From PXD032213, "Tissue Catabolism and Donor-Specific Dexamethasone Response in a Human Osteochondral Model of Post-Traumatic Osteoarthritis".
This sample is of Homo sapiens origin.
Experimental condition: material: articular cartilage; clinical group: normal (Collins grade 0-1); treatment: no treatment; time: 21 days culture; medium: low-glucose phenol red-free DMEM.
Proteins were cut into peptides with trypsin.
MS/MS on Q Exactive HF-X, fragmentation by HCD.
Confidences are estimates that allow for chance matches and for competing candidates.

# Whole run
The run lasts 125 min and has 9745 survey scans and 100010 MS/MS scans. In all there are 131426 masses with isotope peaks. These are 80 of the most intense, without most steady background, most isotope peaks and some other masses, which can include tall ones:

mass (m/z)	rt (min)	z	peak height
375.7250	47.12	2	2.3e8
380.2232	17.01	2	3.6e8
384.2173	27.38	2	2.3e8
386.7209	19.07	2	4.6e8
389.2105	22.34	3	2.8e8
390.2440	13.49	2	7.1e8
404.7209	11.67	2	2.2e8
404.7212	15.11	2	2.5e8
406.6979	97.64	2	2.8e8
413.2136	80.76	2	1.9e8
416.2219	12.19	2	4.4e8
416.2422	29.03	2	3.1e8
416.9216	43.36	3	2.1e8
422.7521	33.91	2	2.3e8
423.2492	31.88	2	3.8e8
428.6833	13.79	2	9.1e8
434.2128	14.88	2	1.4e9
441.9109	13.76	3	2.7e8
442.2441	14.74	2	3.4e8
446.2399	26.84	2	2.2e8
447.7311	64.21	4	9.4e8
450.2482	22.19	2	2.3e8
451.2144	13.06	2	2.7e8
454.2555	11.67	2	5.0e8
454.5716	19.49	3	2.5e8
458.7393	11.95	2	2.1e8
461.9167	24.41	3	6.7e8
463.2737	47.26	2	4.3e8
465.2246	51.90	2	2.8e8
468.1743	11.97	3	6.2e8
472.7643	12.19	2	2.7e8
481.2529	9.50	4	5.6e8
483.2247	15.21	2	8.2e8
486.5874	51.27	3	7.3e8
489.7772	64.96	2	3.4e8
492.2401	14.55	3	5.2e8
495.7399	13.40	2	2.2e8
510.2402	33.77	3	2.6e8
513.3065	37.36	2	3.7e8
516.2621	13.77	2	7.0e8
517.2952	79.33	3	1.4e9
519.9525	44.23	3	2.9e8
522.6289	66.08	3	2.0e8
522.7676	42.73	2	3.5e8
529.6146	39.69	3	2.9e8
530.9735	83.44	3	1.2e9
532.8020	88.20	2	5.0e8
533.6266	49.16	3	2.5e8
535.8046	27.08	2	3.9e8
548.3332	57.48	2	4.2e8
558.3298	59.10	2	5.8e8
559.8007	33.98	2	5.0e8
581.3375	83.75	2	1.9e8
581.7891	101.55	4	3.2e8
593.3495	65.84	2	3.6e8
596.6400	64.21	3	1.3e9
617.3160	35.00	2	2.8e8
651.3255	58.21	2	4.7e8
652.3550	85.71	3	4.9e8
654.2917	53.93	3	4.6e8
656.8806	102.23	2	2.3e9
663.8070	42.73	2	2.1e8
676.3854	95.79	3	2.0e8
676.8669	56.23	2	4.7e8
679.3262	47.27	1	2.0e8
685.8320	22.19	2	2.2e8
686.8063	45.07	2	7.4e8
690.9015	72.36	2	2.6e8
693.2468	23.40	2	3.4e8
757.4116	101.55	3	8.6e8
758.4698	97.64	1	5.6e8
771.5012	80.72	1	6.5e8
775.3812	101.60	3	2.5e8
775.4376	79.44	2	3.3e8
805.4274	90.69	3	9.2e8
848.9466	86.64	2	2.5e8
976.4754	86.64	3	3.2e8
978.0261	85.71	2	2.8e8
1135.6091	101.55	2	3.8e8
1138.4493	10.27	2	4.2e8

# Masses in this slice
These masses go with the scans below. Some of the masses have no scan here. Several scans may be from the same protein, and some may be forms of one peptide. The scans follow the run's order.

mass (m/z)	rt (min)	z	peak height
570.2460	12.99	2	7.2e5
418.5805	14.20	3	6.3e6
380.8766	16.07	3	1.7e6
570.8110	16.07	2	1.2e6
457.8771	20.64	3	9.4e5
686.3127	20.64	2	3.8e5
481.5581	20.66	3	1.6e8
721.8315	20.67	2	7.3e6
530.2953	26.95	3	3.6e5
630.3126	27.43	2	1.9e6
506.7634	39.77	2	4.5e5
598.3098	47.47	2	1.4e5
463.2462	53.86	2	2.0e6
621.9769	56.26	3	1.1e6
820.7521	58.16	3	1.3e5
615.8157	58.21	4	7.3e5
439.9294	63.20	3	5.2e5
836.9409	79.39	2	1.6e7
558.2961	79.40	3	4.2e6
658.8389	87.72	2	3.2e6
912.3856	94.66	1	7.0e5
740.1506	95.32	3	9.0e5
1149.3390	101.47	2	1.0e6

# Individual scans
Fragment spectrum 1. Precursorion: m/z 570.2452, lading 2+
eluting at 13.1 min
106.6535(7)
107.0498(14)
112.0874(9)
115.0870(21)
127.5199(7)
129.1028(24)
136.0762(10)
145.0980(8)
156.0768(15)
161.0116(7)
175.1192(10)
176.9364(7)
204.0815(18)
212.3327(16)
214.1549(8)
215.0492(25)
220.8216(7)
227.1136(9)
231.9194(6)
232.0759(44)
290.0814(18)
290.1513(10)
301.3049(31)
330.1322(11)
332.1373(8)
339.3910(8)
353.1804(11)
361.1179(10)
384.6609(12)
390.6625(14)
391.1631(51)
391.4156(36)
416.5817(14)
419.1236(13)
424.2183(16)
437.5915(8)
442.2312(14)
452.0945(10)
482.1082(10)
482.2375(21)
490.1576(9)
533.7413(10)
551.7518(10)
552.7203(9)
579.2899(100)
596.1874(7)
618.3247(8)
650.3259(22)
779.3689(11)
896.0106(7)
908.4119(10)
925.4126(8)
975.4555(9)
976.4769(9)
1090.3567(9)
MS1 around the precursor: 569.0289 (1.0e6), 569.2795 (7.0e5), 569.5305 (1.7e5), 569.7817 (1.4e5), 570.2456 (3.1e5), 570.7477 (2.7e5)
Peptide: AC[Carbamidomethyl]EEAPPSAAH 99%
Protein: Cartilage intermediate layer protein 1 (CILP, O75339)
Fragment ions: 156.0768 -> y1, 204.0815 -> a2, 227.1136 -> y2, 232.0759 -> b2, 290.1513 -> y6^2, 330.1322 -> int. EEA, 353.1804 -> int. APPS, 361.1179 -> b3, 419.1236 -> int. C[Carbamidomethyl]EE, 424.2183 -> int. PPSAA, 482.2375 -> y5, 490.1576 -> b4, 579.2899 -> y6, 650.3259 -> y7, 779.3689 -> y8, 908.4119 -> y9

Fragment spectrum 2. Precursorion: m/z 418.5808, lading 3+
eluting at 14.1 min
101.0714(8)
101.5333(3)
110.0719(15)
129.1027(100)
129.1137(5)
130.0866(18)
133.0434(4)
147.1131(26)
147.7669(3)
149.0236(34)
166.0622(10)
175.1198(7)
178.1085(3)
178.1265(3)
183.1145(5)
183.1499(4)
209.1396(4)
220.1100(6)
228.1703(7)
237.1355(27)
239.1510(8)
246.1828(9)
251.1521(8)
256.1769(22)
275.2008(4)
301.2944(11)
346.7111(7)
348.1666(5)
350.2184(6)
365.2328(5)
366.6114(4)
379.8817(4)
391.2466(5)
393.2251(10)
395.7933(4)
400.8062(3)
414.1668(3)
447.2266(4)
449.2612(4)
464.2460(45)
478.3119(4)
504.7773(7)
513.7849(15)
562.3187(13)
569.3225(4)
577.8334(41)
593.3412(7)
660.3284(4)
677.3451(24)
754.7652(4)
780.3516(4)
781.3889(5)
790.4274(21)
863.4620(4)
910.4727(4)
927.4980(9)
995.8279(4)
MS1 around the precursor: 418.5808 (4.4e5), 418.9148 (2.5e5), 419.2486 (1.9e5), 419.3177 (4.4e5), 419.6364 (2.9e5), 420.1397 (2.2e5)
Peptide: VKVHLDSTQVK 99%
Protein: Cartilage intermediate layer protein 1 (CILP, O75339)
Fragment ions: 101.0714 -> Imm-Q, 110.0719 -> Imm-H, 129.1027 -> y1-H2O, 130.0866 -> y1-NH3, 147.1131 -> y1, 209.1396 -> int. VH-CO, 228.1703 -> b2, 237.1355 -> int. VH, 246.1828 -> y2, 251.1521 -> int. HL, 346.7111 -> b6^2, 350.2184 -> int. VHL, 365.2328 -> int. KVH, 464.2460 -> y8^2, 478.3119 -> int. KVHL, 504.7773 -> b9^2, 513.7849 -> y9^2, 562.3187 -> y5, 569.3225 -> y10-NH3^2, 577.8334 -> y10^2, 660.3284 -> y6-NH3, 677.3451 -> y6, 790.4274 -> y7, 863.4620 -> b8-NH3, 910.4727 -> y8-NH3, 927.4980 -> y8

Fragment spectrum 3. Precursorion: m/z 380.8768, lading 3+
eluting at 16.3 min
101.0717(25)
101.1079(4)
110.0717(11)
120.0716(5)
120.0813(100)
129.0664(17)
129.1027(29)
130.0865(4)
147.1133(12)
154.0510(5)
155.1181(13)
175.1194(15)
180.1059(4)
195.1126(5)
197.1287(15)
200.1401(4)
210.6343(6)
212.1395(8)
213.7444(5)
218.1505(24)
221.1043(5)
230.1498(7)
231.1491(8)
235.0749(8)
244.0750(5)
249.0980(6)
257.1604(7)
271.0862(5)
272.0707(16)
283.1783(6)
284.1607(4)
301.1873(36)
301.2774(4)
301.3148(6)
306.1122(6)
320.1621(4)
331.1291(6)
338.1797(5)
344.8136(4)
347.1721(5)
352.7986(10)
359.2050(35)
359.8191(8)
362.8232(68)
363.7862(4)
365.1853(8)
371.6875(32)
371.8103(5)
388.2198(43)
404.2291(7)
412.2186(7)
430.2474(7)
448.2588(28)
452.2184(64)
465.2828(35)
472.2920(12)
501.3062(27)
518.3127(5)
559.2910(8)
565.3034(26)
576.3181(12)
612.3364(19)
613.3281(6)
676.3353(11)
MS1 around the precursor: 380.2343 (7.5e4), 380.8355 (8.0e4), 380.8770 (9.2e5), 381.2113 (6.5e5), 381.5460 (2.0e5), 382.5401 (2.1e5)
Peptide: KTAFQISM[Oxidation]AK 99%
Protein: Cartilage intermediate layer protein 1 (CILP, O75339)
Fragment ions: 101.0717 -> Imm-Q, 101.1079 -> a1, 120.0813 -> Imm-F, 129.1027 -> y1-H2O, 130.0865 -> y1-NH3, 147.1133 -> y1, 200.1401 -> y2-H2O, 212.1395 -> b2-H2O, 218.1505 -> y2, 230.1498 -> b2, 283.1783 -> b3-H2O, 284.1607 -> b3-NH3, 301.1873 -> b3, 306.1122 -> int. SM[Oxidation]A, 320.1621 -> int. TAF, 338.1797 -> y6-H2O^2, 347.1721 -> int. AFQ, 365.1853 -> y3, 388.2198 -> y4-CH4SO, 430.2474 -> b4-H2O, 448.2588 -> b4, 452.2184 -> y4, 501.3062 -> y5-CH4SO, 559.2910 -> b5-NH3, 565.3034 -> y5, 576.3181 -> b5, 676.3353 -> y6-NH3

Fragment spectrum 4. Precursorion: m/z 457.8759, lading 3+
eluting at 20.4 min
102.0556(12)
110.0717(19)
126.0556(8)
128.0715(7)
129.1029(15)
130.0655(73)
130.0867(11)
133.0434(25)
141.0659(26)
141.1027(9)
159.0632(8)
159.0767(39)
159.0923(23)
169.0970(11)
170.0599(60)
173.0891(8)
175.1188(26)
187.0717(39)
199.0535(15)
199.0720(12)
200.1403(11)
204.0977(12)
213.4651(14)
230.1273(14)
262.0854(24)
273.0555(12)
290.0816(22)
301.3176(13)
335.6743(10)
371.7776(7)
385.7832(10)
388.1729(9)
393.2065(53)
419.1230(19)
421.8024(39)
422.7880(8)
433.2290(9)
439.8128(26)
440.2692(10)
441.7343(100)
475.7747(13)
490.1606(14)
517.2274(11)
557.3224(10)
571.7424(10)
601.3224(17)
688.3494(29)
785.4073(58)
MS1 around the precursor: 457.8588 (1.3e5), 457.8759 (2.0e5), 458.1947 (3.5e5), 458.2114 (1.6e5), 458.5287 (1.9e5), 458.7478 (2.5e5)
Peptide: C[Carbamidomethyl]EEAPPSAAHFR 99%
Protein: Cartilage intermediate layer protein 1 (CILP, O75339)
Fragment ions: 102.0556 -> Imm-E, 110.0717 -> Imm-H, 133.0434 -> a1, 141.0659 -> int. SA-H2O, 141.1027 -> int. AP-CO, 159.0767 -> int. SA, 169.0970 -> int. AP, 175.1188 -> y1, 230.1273 -> y3^2, 262.0854 -> a2, 290.0816 -> b2, 335.6743 -> y6-H2O^2, 393.2065 -> y7^2, 419.1230 -> b3, 441.7343 -> y8^2, 490.1606 -> b4, 601.3224 -> y5, 688.3494 -> y6, 785.4073 -> y7

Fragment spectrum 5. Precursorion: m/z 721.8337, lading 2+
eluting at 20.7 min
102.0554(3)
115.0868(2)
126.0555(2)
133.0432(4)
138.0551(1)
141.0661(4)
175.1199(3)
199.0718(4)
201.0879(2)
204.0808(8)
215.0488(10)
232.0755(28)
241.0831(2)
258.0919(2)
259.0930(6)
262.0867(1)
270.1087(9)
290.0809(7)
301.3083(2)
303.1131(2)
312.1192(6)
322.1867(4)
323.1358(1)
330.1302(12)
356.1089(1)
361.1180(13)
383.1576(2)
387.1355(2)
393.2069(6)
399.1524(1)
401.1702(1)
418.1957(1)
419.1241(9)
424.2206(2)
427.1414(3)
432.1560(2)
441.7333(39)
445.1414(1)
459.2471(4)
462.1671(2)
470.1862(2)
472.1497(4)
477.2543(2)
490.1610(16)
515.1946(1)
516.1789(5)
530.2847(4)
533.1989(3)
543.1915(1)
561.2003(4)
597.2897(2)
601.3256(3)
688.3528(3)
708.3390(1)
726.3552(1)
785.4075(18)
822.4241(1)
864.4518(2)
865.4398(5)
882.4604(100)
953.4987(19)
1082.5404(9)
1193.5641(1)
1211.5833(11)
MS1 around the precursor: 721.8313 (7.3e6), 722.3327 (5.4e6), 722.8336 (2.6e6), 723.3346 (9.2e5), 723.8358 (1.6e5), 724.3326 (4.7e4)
Compared with scan 4, this peptide measures about 71.05 Da heavier. The two peak together, so the shorter may have broken off the longer in the ion source. Recurring here: scan 4's y1, y5, y6, y7, y7^2 and y8^2. Shifted by that mass: scan 4's b3 to 490.1610 (b4 here), b4 to 561.2003 (b5 here).
Peptide: AC[Carbamidomethyl]EEAPPSAAHFR 99%
Protein: Cartilage intermediate layer protein 1 (CILP, O75339)
Fragment ions: 102.0554 -> Imm-E, 133.0432 -> Imm-C(cam), 175.1199 -> y1, 201.0879 -> int. EA, 204.0808 -> a2, 232.0755 -> b2, 241.0831 -> int. EE-H2O, 259.0930 -> int. EE, 262.0867 -> int. C[Carbamidomethyl]E-CO, 290.0809 -> int. C[Carbamidomethyl]E, 312.1192 -> int. EEA-H2O, 322.1867 -> y2, 330.1302 -> int. EEA, 361.1180 -> b3, 393.2069 -> y7^2, 419.1241 -> int. C[Carbamidomethyl]EE, 424.2206 -> int. PPSAA, 441.7333 -> y8^2, 459.2471 -> y3, 462.1671 -> a4, 472.1497 -> b4-H2O, 477.2543 -> y9^2, 490.1610 -> b4, 530.2847 -> y4, 543.1915 -> b5-H2O, 561.2003 -> b5, 597.2897 -> y11-H2O^2, 601.3256 -> y5, 688.3528 -> y6, 785.4075 -> y7, 864.4518 -> y8-H2O, 865.4398 -> y8-NH3, 882.4604 -> y8, 953.4987 -> y9, 1082.5404 -> y10, 1193.5641 -> y11-H2O, 1211.5833 -> y11

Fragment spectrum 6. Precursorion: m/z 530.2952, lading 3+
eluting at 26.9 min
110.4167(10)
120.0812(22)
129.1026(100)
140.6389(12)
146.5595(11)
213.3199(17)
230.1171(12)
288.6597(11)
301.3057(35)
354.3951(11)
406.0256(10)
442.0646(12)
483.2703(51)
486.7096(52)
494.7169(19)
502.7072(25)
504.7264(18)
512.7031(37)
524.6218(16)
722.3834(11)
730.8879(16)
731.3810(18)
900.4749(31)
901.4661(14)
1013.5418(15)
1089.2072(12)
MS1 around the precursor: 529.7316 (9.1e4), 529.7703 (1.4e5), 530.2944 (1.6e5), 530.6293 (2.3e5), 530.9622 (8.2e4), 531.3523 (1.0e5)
Peptide: KTAFQISMAKPRPN 90%
Protein: Cartilage intermediate layer protein 1 (CILP, O75339)
Fragment ions: 120.0812 -> Imm-F, 230.1171 -> y2, 288.6597 -> b5^2, 483.2703 -> y4, 524.6218 -> p-NH3^3, 722.3834 -> y13-NH3^2, 730.8879 -> y13^2, 900.4749 -> y8, 1013.5418 -> y9

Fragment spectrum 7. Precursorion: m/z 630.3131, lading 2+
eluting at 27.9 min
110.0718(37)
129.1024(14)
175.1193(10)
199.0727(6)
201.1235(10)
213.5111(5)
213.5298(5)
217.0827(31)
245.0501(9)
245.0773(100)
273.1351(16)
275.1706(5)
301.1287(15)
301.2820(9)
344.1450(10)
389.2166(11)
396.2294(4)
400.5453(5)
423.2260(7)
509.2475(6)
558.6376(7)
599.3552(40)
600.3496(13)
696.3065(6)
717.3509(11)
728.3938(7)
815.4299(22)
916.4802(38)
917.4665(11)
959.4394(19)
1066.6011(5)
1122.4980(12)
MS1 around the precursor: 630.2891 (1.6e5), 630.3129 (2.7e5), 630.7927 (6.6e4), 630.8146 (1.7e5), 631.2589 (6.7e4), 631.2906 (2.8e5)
Peptide: DEVTSEPLNAGK 99%
Protein: Cartilage intermediate layer protein 1 (CILP, O75339)
Fragment ions: 129.1024 -> y1-H2O, 201.1235 -> int. VT, 217.0827 -> a2, 245.0773 -> b2, 275.1706 -> y3, 344.1450 -> b3, 389.2166 -> y4, 599.3552 -> y6, 728.3938 -> y7, 815.4299 -> y8, 916.4802 -> y9

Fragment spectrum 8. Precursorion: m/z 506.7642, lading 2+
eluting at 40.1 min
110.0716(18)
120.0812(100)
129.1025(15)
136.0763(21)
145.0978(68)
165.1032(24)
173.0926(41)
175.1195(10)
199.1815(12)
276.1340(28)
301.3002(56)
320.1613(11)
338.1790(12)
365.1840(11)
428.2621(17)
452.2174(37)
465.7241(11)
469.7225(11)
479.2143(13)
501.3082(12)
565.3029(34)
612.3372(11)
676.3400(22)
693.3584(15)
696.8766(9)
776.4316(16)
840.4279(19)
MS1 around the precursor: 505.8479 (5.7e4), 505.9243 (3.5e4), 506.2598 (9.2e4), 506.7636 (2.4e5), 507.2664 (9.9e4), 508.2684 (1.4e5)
Against scan 3, the neutral mass is about 128.09 Da lighter. The peaks in common include that scan's y3, y4 and y5. Shifted by that mass: that scan's b3 to 173.0926 (b2 here), b4 to 320.1613 (b3 here).
Peptide: TAFQISM[Oxidation]AK 99%
Protein: Cartilage intermediate layer protein 1 (CILP, O75339)
Fragment ions: 120.0812 -> Imm-F, 129.1025 -> y1-H2O, 145.0978 -> a2, 173.0926 -> b2, 276.1340 -> int. FQ, 320.1613 -> b3, 338.1790 -> y6-H2O^2, 365.1840 -> y3, 452.2174 -> y4, 565.3029 -> y5, 676.3400 -> y6-NH3, 693.3584 -> y6, 776.4316 -> y7-CH4SO, 840.4279 -> y7

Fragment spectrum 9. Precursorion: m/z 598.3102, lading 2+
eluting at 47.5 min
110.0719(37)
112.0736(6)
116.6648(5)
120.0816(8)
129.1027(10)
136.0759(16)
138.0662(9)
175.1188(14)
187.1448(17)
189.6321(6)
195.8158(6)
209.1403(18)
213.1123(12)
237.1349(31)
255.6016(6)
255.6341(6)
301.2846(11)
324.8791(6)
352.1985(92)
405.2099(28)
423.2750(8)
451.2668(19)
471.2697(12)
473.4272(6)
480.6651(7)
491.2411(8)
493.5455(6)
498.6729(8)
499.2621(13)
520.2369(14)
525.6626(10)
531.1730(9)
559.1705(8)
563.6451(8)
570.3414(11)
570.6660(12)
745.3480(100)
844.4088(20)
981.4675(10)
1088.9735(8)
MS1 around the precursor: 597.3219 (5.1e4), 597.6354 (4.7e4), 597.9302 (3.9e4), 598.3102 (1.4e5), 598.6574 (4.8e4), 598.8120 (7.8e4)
Peptide: TLHVPQDTER 99%
Protein: Cartilage intermediate layer protein 1 (CILP, O75339)
Fragment ions: 110.0719 -> Imm-H, 175.1188 -> y1, 187.1448 -> a2, 209.1403 -> int. HV-CO, 237.1349 -> int. HV, 352.1985 -> b3, 405.2099 -> y3, 423.2750 -> a4, 451.2668 -> b4, 491.2411 -> y8^2, 520.2369 -> y4, 745.3480 -> y6, 844.4088 -> y7, 981.4675 -> y8

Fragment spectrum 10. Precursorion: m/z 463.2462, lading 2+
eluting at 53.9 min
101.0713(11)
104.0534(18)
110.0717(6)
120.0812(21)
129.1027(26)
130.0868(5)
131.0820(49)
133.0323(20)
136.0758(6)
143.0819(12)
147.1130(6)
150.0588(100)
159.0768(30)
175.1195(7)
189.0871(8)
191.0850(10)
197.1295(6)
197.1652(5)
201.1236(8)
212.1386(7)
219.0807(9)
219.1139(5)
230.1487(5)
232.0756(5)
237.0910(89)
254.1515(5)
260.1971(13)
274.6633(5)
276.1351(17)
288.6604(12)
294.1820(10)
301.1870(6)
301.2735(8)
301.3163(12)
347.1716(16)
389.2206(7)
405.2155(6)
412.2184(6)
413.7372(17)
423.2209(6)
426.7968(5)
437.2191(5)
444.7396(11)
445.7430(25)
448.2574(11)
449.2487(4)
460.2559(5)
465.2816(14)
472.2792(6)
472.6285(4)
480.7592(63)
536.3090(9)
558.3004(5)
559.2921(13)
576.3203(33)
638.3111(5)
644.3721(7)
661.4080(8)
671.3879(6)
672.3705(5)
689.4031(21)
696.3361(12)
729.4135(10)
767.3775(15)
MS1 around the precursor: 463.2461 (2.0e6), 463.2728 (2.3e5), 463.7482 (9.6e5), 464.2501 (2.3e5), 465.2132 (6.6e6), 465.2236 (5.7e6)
Compared with scan 3, the neutral mass is about 215.13 Da lighter. Recurring here: that scan's b2, b3, b4 and b5. Moved by the same mass: scan 3's y3 to 150.0588 (y1 here), y4 to 237.0910 (y2 here).
Peptide: KTAFQISM 99%
Protein: Cartilage intermediate layer protein 1 (CILP, O75339)
Fragment ions: 101.0713 -> Imm-Q, 104.0534 -> Imm-M, 120.0812 -> Imm-F, 150.0588 -> y1, 201.1236 -> int. IS, 212.1386 -> b2-H2O, 219.0807 -> y2-H2O, 219.1139 -> int. AF, 230.1487 -> b2, 237.0910 -> y2, 276.1351 -> int. FQ, 288.6604 -> b5^2, 301.1870 -> b3, 347.1716 -> int. AFQ, 389.2206 -> int. FQI, 448.2574 -> b4, 460.2559 -> int. AFQI, 558.3004 -> b5-H2O, 559.2921 -> b5-NH3, 576.3203 -> b5, 661.4080 -> a6, 671.3879 -> b6-H2O, 672.3705 -> b6-NH3, 689.4031 -> b6, 696.3361 -> y6

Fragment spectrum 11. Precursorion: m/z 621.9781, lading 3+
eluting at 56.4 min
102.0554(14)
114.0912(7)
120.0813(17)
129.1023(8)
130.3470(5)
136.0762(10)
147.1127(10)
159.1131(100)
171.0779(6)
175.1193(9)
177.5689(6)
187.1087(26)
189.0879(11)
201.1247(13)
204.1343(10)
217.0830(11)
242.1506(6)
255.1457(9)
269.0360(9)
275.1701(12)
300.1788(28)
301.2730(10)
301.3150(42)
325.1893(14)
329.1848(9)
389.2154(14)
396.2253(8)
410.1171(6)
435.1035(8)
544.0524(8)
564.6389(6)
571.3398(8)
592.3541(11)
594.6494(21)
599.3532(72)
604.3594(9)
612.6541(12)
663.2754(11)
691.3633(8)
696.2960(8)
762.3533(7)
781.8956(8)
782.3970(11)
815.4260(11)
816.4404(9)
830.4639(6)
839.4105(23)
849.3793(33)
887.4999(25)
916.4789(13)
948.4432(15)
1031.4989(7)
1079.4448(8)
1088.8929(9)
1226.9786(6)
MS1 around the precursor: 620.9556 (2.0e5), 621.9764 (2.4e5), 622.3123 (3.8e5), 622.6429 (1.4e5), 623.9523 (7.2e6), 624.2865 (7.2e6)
Against scan 7, this peptide measures about 604.30 Da heavier. The peaks in common include that scan's y3, y4, y6, y8 and y9. Moved by the same mass: that scan's b2 to 849.3793 (b7 here), b3 to 948.4432 (b8 here).
Peptide: SVDFRDEVTSEPLNAGK 99%
Protein: Cartilage intermediate layer protein 1 (CILP, O75339)
Fragment ions: 102.0554 -> Imm-E, 120.0813 -> Imm-F, 129.1023 -> y1-H2O, 147.1127 -> y1, 159.1131 -> a2, 171.0779 -> int. TS-H2O, 187.1087 -> b2, 189.0879 -> int. TS, 201.1247 -> int. VT, 204.1343 -> y2, 217.0830 -> int. SE, 275.1701 -> y3, 300.1788 -> y6^2, 325.1893 -> int. PLN, 389.2154 -> y4, 396.2253 -> int. PLNA, 599.3532 -> y6, 781.8956 -> y14^2, 782.3970 -> y14^2 isotope, 815.4260 -> y8, 839.4105 -> y15^2, 849.3793 -> b7, 916.4789 -> y9, 948.4432 -> b8

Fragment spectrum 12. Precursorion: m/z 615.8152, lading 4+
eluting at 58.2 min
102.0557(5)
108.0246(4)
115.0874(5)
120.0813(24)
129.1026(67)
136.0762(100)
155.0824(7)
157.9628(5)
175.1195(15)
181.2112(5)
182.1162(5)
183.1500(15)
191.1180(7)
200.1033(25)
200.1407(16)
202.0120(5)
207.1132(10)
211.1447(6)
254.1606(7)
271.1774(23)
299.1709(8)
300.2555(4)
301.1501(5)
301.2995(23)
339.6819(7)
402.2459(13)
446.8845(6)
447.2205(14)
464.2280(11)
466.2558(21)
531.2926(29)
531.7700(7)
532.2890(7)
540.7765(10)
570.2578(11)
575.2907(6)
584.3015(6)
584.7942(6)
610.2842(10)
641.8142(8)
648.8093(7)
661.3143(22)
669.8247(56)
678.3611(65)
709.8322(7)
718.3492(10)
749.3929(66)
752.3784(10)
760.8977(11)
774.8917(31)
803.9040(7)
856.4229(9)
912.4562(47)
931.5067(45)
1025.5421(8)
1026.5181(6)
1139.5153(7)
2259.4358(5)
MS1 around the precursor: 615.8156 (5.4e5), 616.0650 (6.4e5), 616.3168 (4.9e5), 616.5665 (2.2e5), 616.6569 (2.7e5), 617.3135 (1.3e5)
Peptide: AKPRPNSAEESNGPIYAFENLR 99%
Protein: Cartilage intermediate layer protein 1 (CILP, O75339)
Fragment ions: 102.0557 -> Imm-E, 120.0813 -> Imm-F, 136.0762 -> Imm-Y, 155.0824 -> int. GP, 175.1195 -> y1, 183.1500 -> int. PI-CO, 200.1407 -> b2, 211.1447 -> int. PI, 254.1606 -> int. PR, 271.1774 -> y2-NH3, 339.6819 -> y5^2, 402.2459 -> y3, 446.8845 -> b13^3, 531.2926 -> y4, 531.7700 -> b10-H2O^2, 540.7765 -> b10^2, 575.2907 -> b11-H2O^2, 661.3143 -> b13-NH3^2, 669.8247 -> b13^2, 678.3611 -> y5, 709.8322 -> b14-NH3^2, 718.3492 -> b14^2, 749.3929 -> y6, 774.8917 -> b15^2, 856.4229 -> b16^2, 912.4562 -> y7, 1025.5421 -> y8

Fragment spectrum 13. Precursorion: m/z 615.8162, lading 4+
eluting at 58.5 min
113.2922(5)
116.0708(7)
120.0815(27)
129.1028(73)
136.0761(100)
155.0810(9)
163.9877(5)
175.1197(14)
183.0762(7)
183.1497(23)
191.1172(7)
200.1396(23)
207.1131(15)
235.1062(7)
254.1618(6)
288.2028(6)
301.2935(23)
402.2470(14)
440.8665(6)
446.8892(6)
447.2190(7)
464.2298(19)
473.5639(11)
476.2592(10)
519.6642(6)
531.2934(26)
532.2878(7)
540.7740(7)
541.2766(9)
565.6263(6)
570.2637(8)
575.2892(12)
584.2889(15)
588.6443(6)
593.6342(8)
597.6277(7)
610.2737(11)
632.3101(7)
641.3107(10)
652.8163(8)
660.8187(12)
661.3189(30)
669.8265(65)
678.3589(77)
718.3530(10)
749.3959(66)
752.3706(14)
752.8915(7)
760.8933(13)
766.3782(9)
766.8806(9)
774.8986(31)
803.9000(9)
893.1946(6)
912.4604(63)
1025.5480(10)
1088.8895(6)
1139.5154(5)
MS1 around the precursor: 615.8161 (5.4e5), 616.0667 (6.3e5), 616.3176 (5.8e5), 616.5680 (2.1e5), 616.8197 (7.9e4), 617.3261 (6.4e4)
The same precursor as scan 12 and at about the same time. Shared peaks include scan 12's b15^2, y1, y3, y4, y5, y6, y7 and y8.
Peptide: AKPRPNSAEESNGPIYAFENLR 99%
Protein: Cartilage intermediate layer protein 1 (CILP, O75339)
Fragment ions: 120.0815 -> Imm-F, 136.0761 -> Imm-Y, 155.0810 -> int. GP, 175.1197 -> y1, 200.1396 -> b2, 207.1131 -> int. YA-CO, 235.1062 -> int. YA, 254.1618 -> int. PR, 288.2028 -> y2, 402.2470 -> y3, 446.8892 -> b13^3, 476.2592 -> b9^2, 531.2934 -> y4, 540.7740 -> b10^2, 541.2766 -> b10^2 isotope, 575.2892 -> b11-H2O^2, 584.2889 -> b11^2, 632.3101 -> b12-H2O^2, 641.3107 -> b12^2, 660.8187 -> b13-H2O^2, 661.3189 -> y5-NH3, 669.8265 -> b13^2, 678.3589 -> y5, 718.3530 -> b14^2, 749.3959 -> y6, 766.3782 -> b15-NH3^2, 766.8806 -> b15-NH3^2 isotope, 774.8986 -> b15^2, 912.4604 -> y7, 1025.5480 -> y8

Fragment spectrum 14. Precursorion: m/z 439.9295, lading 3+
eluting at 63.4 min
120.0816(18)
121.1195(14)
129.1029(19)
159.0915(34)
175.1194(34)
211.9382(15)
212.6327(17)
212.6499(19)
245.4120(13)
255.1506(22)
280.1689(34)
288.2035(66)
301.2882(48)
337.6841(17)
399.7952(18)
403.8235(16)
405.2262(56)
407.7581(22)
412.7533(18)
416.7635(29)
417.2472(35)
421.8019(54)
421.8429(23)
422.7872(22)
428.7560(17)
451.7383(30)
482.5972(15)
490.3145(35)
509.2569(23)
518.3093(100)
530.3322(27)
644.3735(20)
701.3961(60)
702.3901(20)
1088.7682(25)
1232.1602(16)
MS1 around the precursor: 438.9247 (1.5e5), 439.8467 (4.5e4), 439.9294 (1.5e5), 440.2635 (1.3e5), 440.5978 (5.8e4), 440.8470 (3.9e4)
Peptide: RTFLVGNLEIR 99%
Protein: Cartilage intermediate layer protein 1 (CILP, O75339)
Fragment ions: 120.0816 -> Imm-F, 175.1194 -> y1, 288.2035 -> y2, 405.2262 -> b3, 417.2472 -> y3, 490.3145 -> a4, 518.3093 -> b4, 530.3322 -> y4, 644.3735 -> y5, 701.3961 -> y6

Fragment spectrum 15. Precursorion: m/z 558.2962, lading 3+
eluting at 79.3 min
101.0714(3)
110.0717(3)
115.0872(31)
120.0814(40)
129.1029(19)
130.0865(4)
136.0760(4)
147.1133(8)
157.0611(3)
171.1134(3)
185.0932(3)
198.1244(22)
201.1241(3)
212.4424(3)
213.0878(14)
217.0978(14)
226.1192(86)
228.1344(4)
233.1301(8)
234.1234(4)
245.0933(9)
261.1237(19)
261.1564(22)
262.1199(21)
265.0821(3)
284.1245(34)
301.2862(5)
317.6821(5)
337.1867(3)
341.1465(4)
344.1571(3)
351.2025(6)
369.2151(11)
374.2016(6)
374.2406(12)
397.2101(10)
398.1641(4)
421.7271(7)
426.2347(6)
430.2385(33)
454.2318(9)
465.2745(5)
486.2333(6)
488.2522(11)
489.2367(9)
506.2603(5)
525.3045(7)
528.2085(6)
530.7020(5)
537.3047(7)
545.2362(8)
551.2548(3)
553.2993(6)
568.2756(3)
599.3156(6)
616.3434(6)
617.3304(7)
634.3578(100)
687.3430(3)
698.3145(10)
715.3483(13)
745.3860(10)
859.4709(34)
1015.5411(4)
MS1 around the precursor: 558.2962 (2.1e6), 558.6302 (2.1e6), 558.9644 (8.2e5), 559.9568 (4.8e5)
Peptide: FNPN[Deamidated]AIGVPQPYLNK 85%
Protein: Cartilage intermediate layer protein 1 (CILP, O75339)
Fragment ions: 101.0714 -> Imm-Q, 120.0814 -> Imm-F, 129.1029 -> y1-H2O, 130.0865 -> y1-NH3, 136.0760 -> Imm-Y, 147.1133 -> y1, 171.1134 -> int. IG, 185.0932 -> int. PN[Deamidated]-CO, 198.1244 -> int. PQ-CO, 213.0878 -> int. PN[Deamidated], 226.1192 -> int. PQ, 228.1344 -> int. LN, 233.1301 -> int. PY-CO, 234.1234 -> a2, 245.0933 -> b2-NH3, 261.1237 -> int. PY, 261.1564 -> y2, 262.1199 -> b2, 284.1245 -> int. PN[Deamidated]A, 317.6821 -> y5^2, 374.2406 -> y3, 397.2101 -> int. PN[Deamidated]AI, 421.7271 -> y7-NH3^2, 430.2385 -> y7^2, 454.2318 -> int. PN[Deamidated]AIG, 486.2333 -> int. PQPY, 488.2522 -> int. PYLN, 528.2085 -> b5-NH3, 537.3047 -> y4, 545.2362 -> b5, 553.2993 -> int. PN[Deamidated]AIGV, 617.3304 -> y5-NH3, 634.3578 -> y5, 687.3430 -> a7, 698.3145 -> b7-NH3, 715.3483 -> b7, 745.3860 -> y6-NH3, 859.4709 -> y7

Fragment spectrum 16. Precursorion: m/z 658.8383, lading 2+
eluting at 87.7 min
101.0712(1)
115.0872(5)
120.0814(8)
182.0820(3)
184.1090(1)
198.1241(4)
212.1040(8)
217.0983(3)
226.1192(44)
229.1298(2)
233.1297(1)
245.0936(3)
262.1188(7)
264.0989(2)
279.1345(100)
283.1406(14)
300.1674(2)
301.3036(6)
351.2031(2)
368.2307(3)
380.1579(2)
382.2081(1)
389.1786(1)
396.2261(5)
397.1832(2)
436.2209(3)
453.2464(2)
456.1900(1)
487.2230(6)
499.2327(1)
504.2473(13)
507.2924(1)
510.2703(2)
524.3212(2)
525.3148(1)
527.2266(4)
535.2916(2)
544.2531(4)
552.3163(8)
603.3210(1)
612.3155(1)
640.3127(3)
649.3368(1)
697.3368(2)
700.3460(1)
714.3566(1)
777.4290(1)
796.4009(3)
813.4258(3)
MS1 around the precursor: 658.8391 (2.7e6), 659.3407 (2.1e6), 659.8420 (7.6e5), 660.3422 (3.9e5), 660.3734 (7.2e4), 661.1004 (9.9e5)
Peptide: FNPNAIGVPQPY 99%
Protein: Cartilage intermediate layer protein 1 (CILP, O75339)
Fragment ions: 101.0712 -> Imm-Q, 120.0814 -> Imm-F, 182.0820 -> y1, 184.1090 -> int. NP-CO, 198.1241 -> int. PQ-CO, 212.1040 -> int. NP, 226.1192 -> int. PQ, 245.0936 -> b2-NH3, 262.1188 -> b2, 279.1345 -> y2, 283.1406 -> int. PNA, 382.2081 -> int. GVPQ, 396.2261 -> int. PNAI, 397.1832 -> int. NPNA, 453.2464 -> int. PNAIG, 456.1900 -> b4-NH3, 487.2230 -> y4-NH3, 504.2473 -> y4, 527.2266 -> b5-NH3, 544.2531 -> b5, 552.3163 -> int. PNAIGV, 603.3210 -> y5, 640.3127 -> b6-NH3, 697.3368 -> b7-NH3, 714.3566 -> b7, 796.4009 -> b8-NH3, 813.4258 -> b8

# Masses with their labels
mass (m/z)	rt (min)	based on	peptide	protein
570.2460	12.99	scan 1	AC[Carbamidomethyl]EEAPPSAAH	CILP
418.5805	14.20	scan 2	VKVHLDSTQVK	CILP
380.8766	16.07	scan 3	KTAFQISM[Oxidation]AK	CILP
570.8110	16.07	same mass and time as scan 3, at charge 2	KTAFQISM[Oxidation]AK	CILP
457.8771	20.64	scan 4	C[Carbamidomethyl]EEAPPSAAHFR	CILP
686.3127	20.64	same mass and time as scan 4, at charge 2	C[Carbamidomethyl]EEAPPSAAHFR	CILP
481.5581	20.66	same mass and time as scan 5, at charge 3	AC[Carbamidomethyl]EEAPPSAAHFR	CILP
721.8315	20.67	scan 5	AC[Carbamidomethyl]EEAPPSAAHFR	CILP
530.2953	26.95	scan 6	KTAFQISMAKPRPN	CILP
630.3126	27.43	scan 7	DEVTSEPLNAGK	CILP
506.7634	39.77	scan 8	TAFQISM[Oxidation]AK	CILP
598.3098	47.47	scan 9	TLHVPQDTER	CILP
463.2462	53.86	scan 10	KTAFQISM	CILP
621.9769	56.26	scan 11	SVDFRDEVTSEPLNAGK	CILP
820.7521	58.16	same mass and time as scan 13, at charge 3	AKPRPNSAEESNGPIYAFENLR	CILP
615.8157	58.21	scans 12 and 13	AKPRPNSAEESNGPIYAFENLR	CILP
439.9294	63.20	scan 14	RTFLVGNLEIR	CILP
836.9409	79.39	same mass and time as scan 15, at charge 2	FNPN[Deamidated]AIGVPQPYLNK	CILP
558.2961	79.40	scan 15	FNPN[Deamidated]AIGVPQPYLNK	CILP
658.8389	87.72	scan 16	FNPNAIGVPQPY	CILP
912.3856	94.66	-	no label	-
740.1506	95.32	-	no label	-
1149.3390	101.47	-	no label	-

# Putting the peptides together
- Scans 1, 2, 3, 4, 5, 6, 7, 8, 9, 10, 11, 12, 13, 14, 15 and 16: 15 peptides of Cartilage intermediate layer protein 1 (CILP, O75339). These scans cover residues 527-536, 661-688, 727-737, 842-856 and 871-913 of its 1184 residues.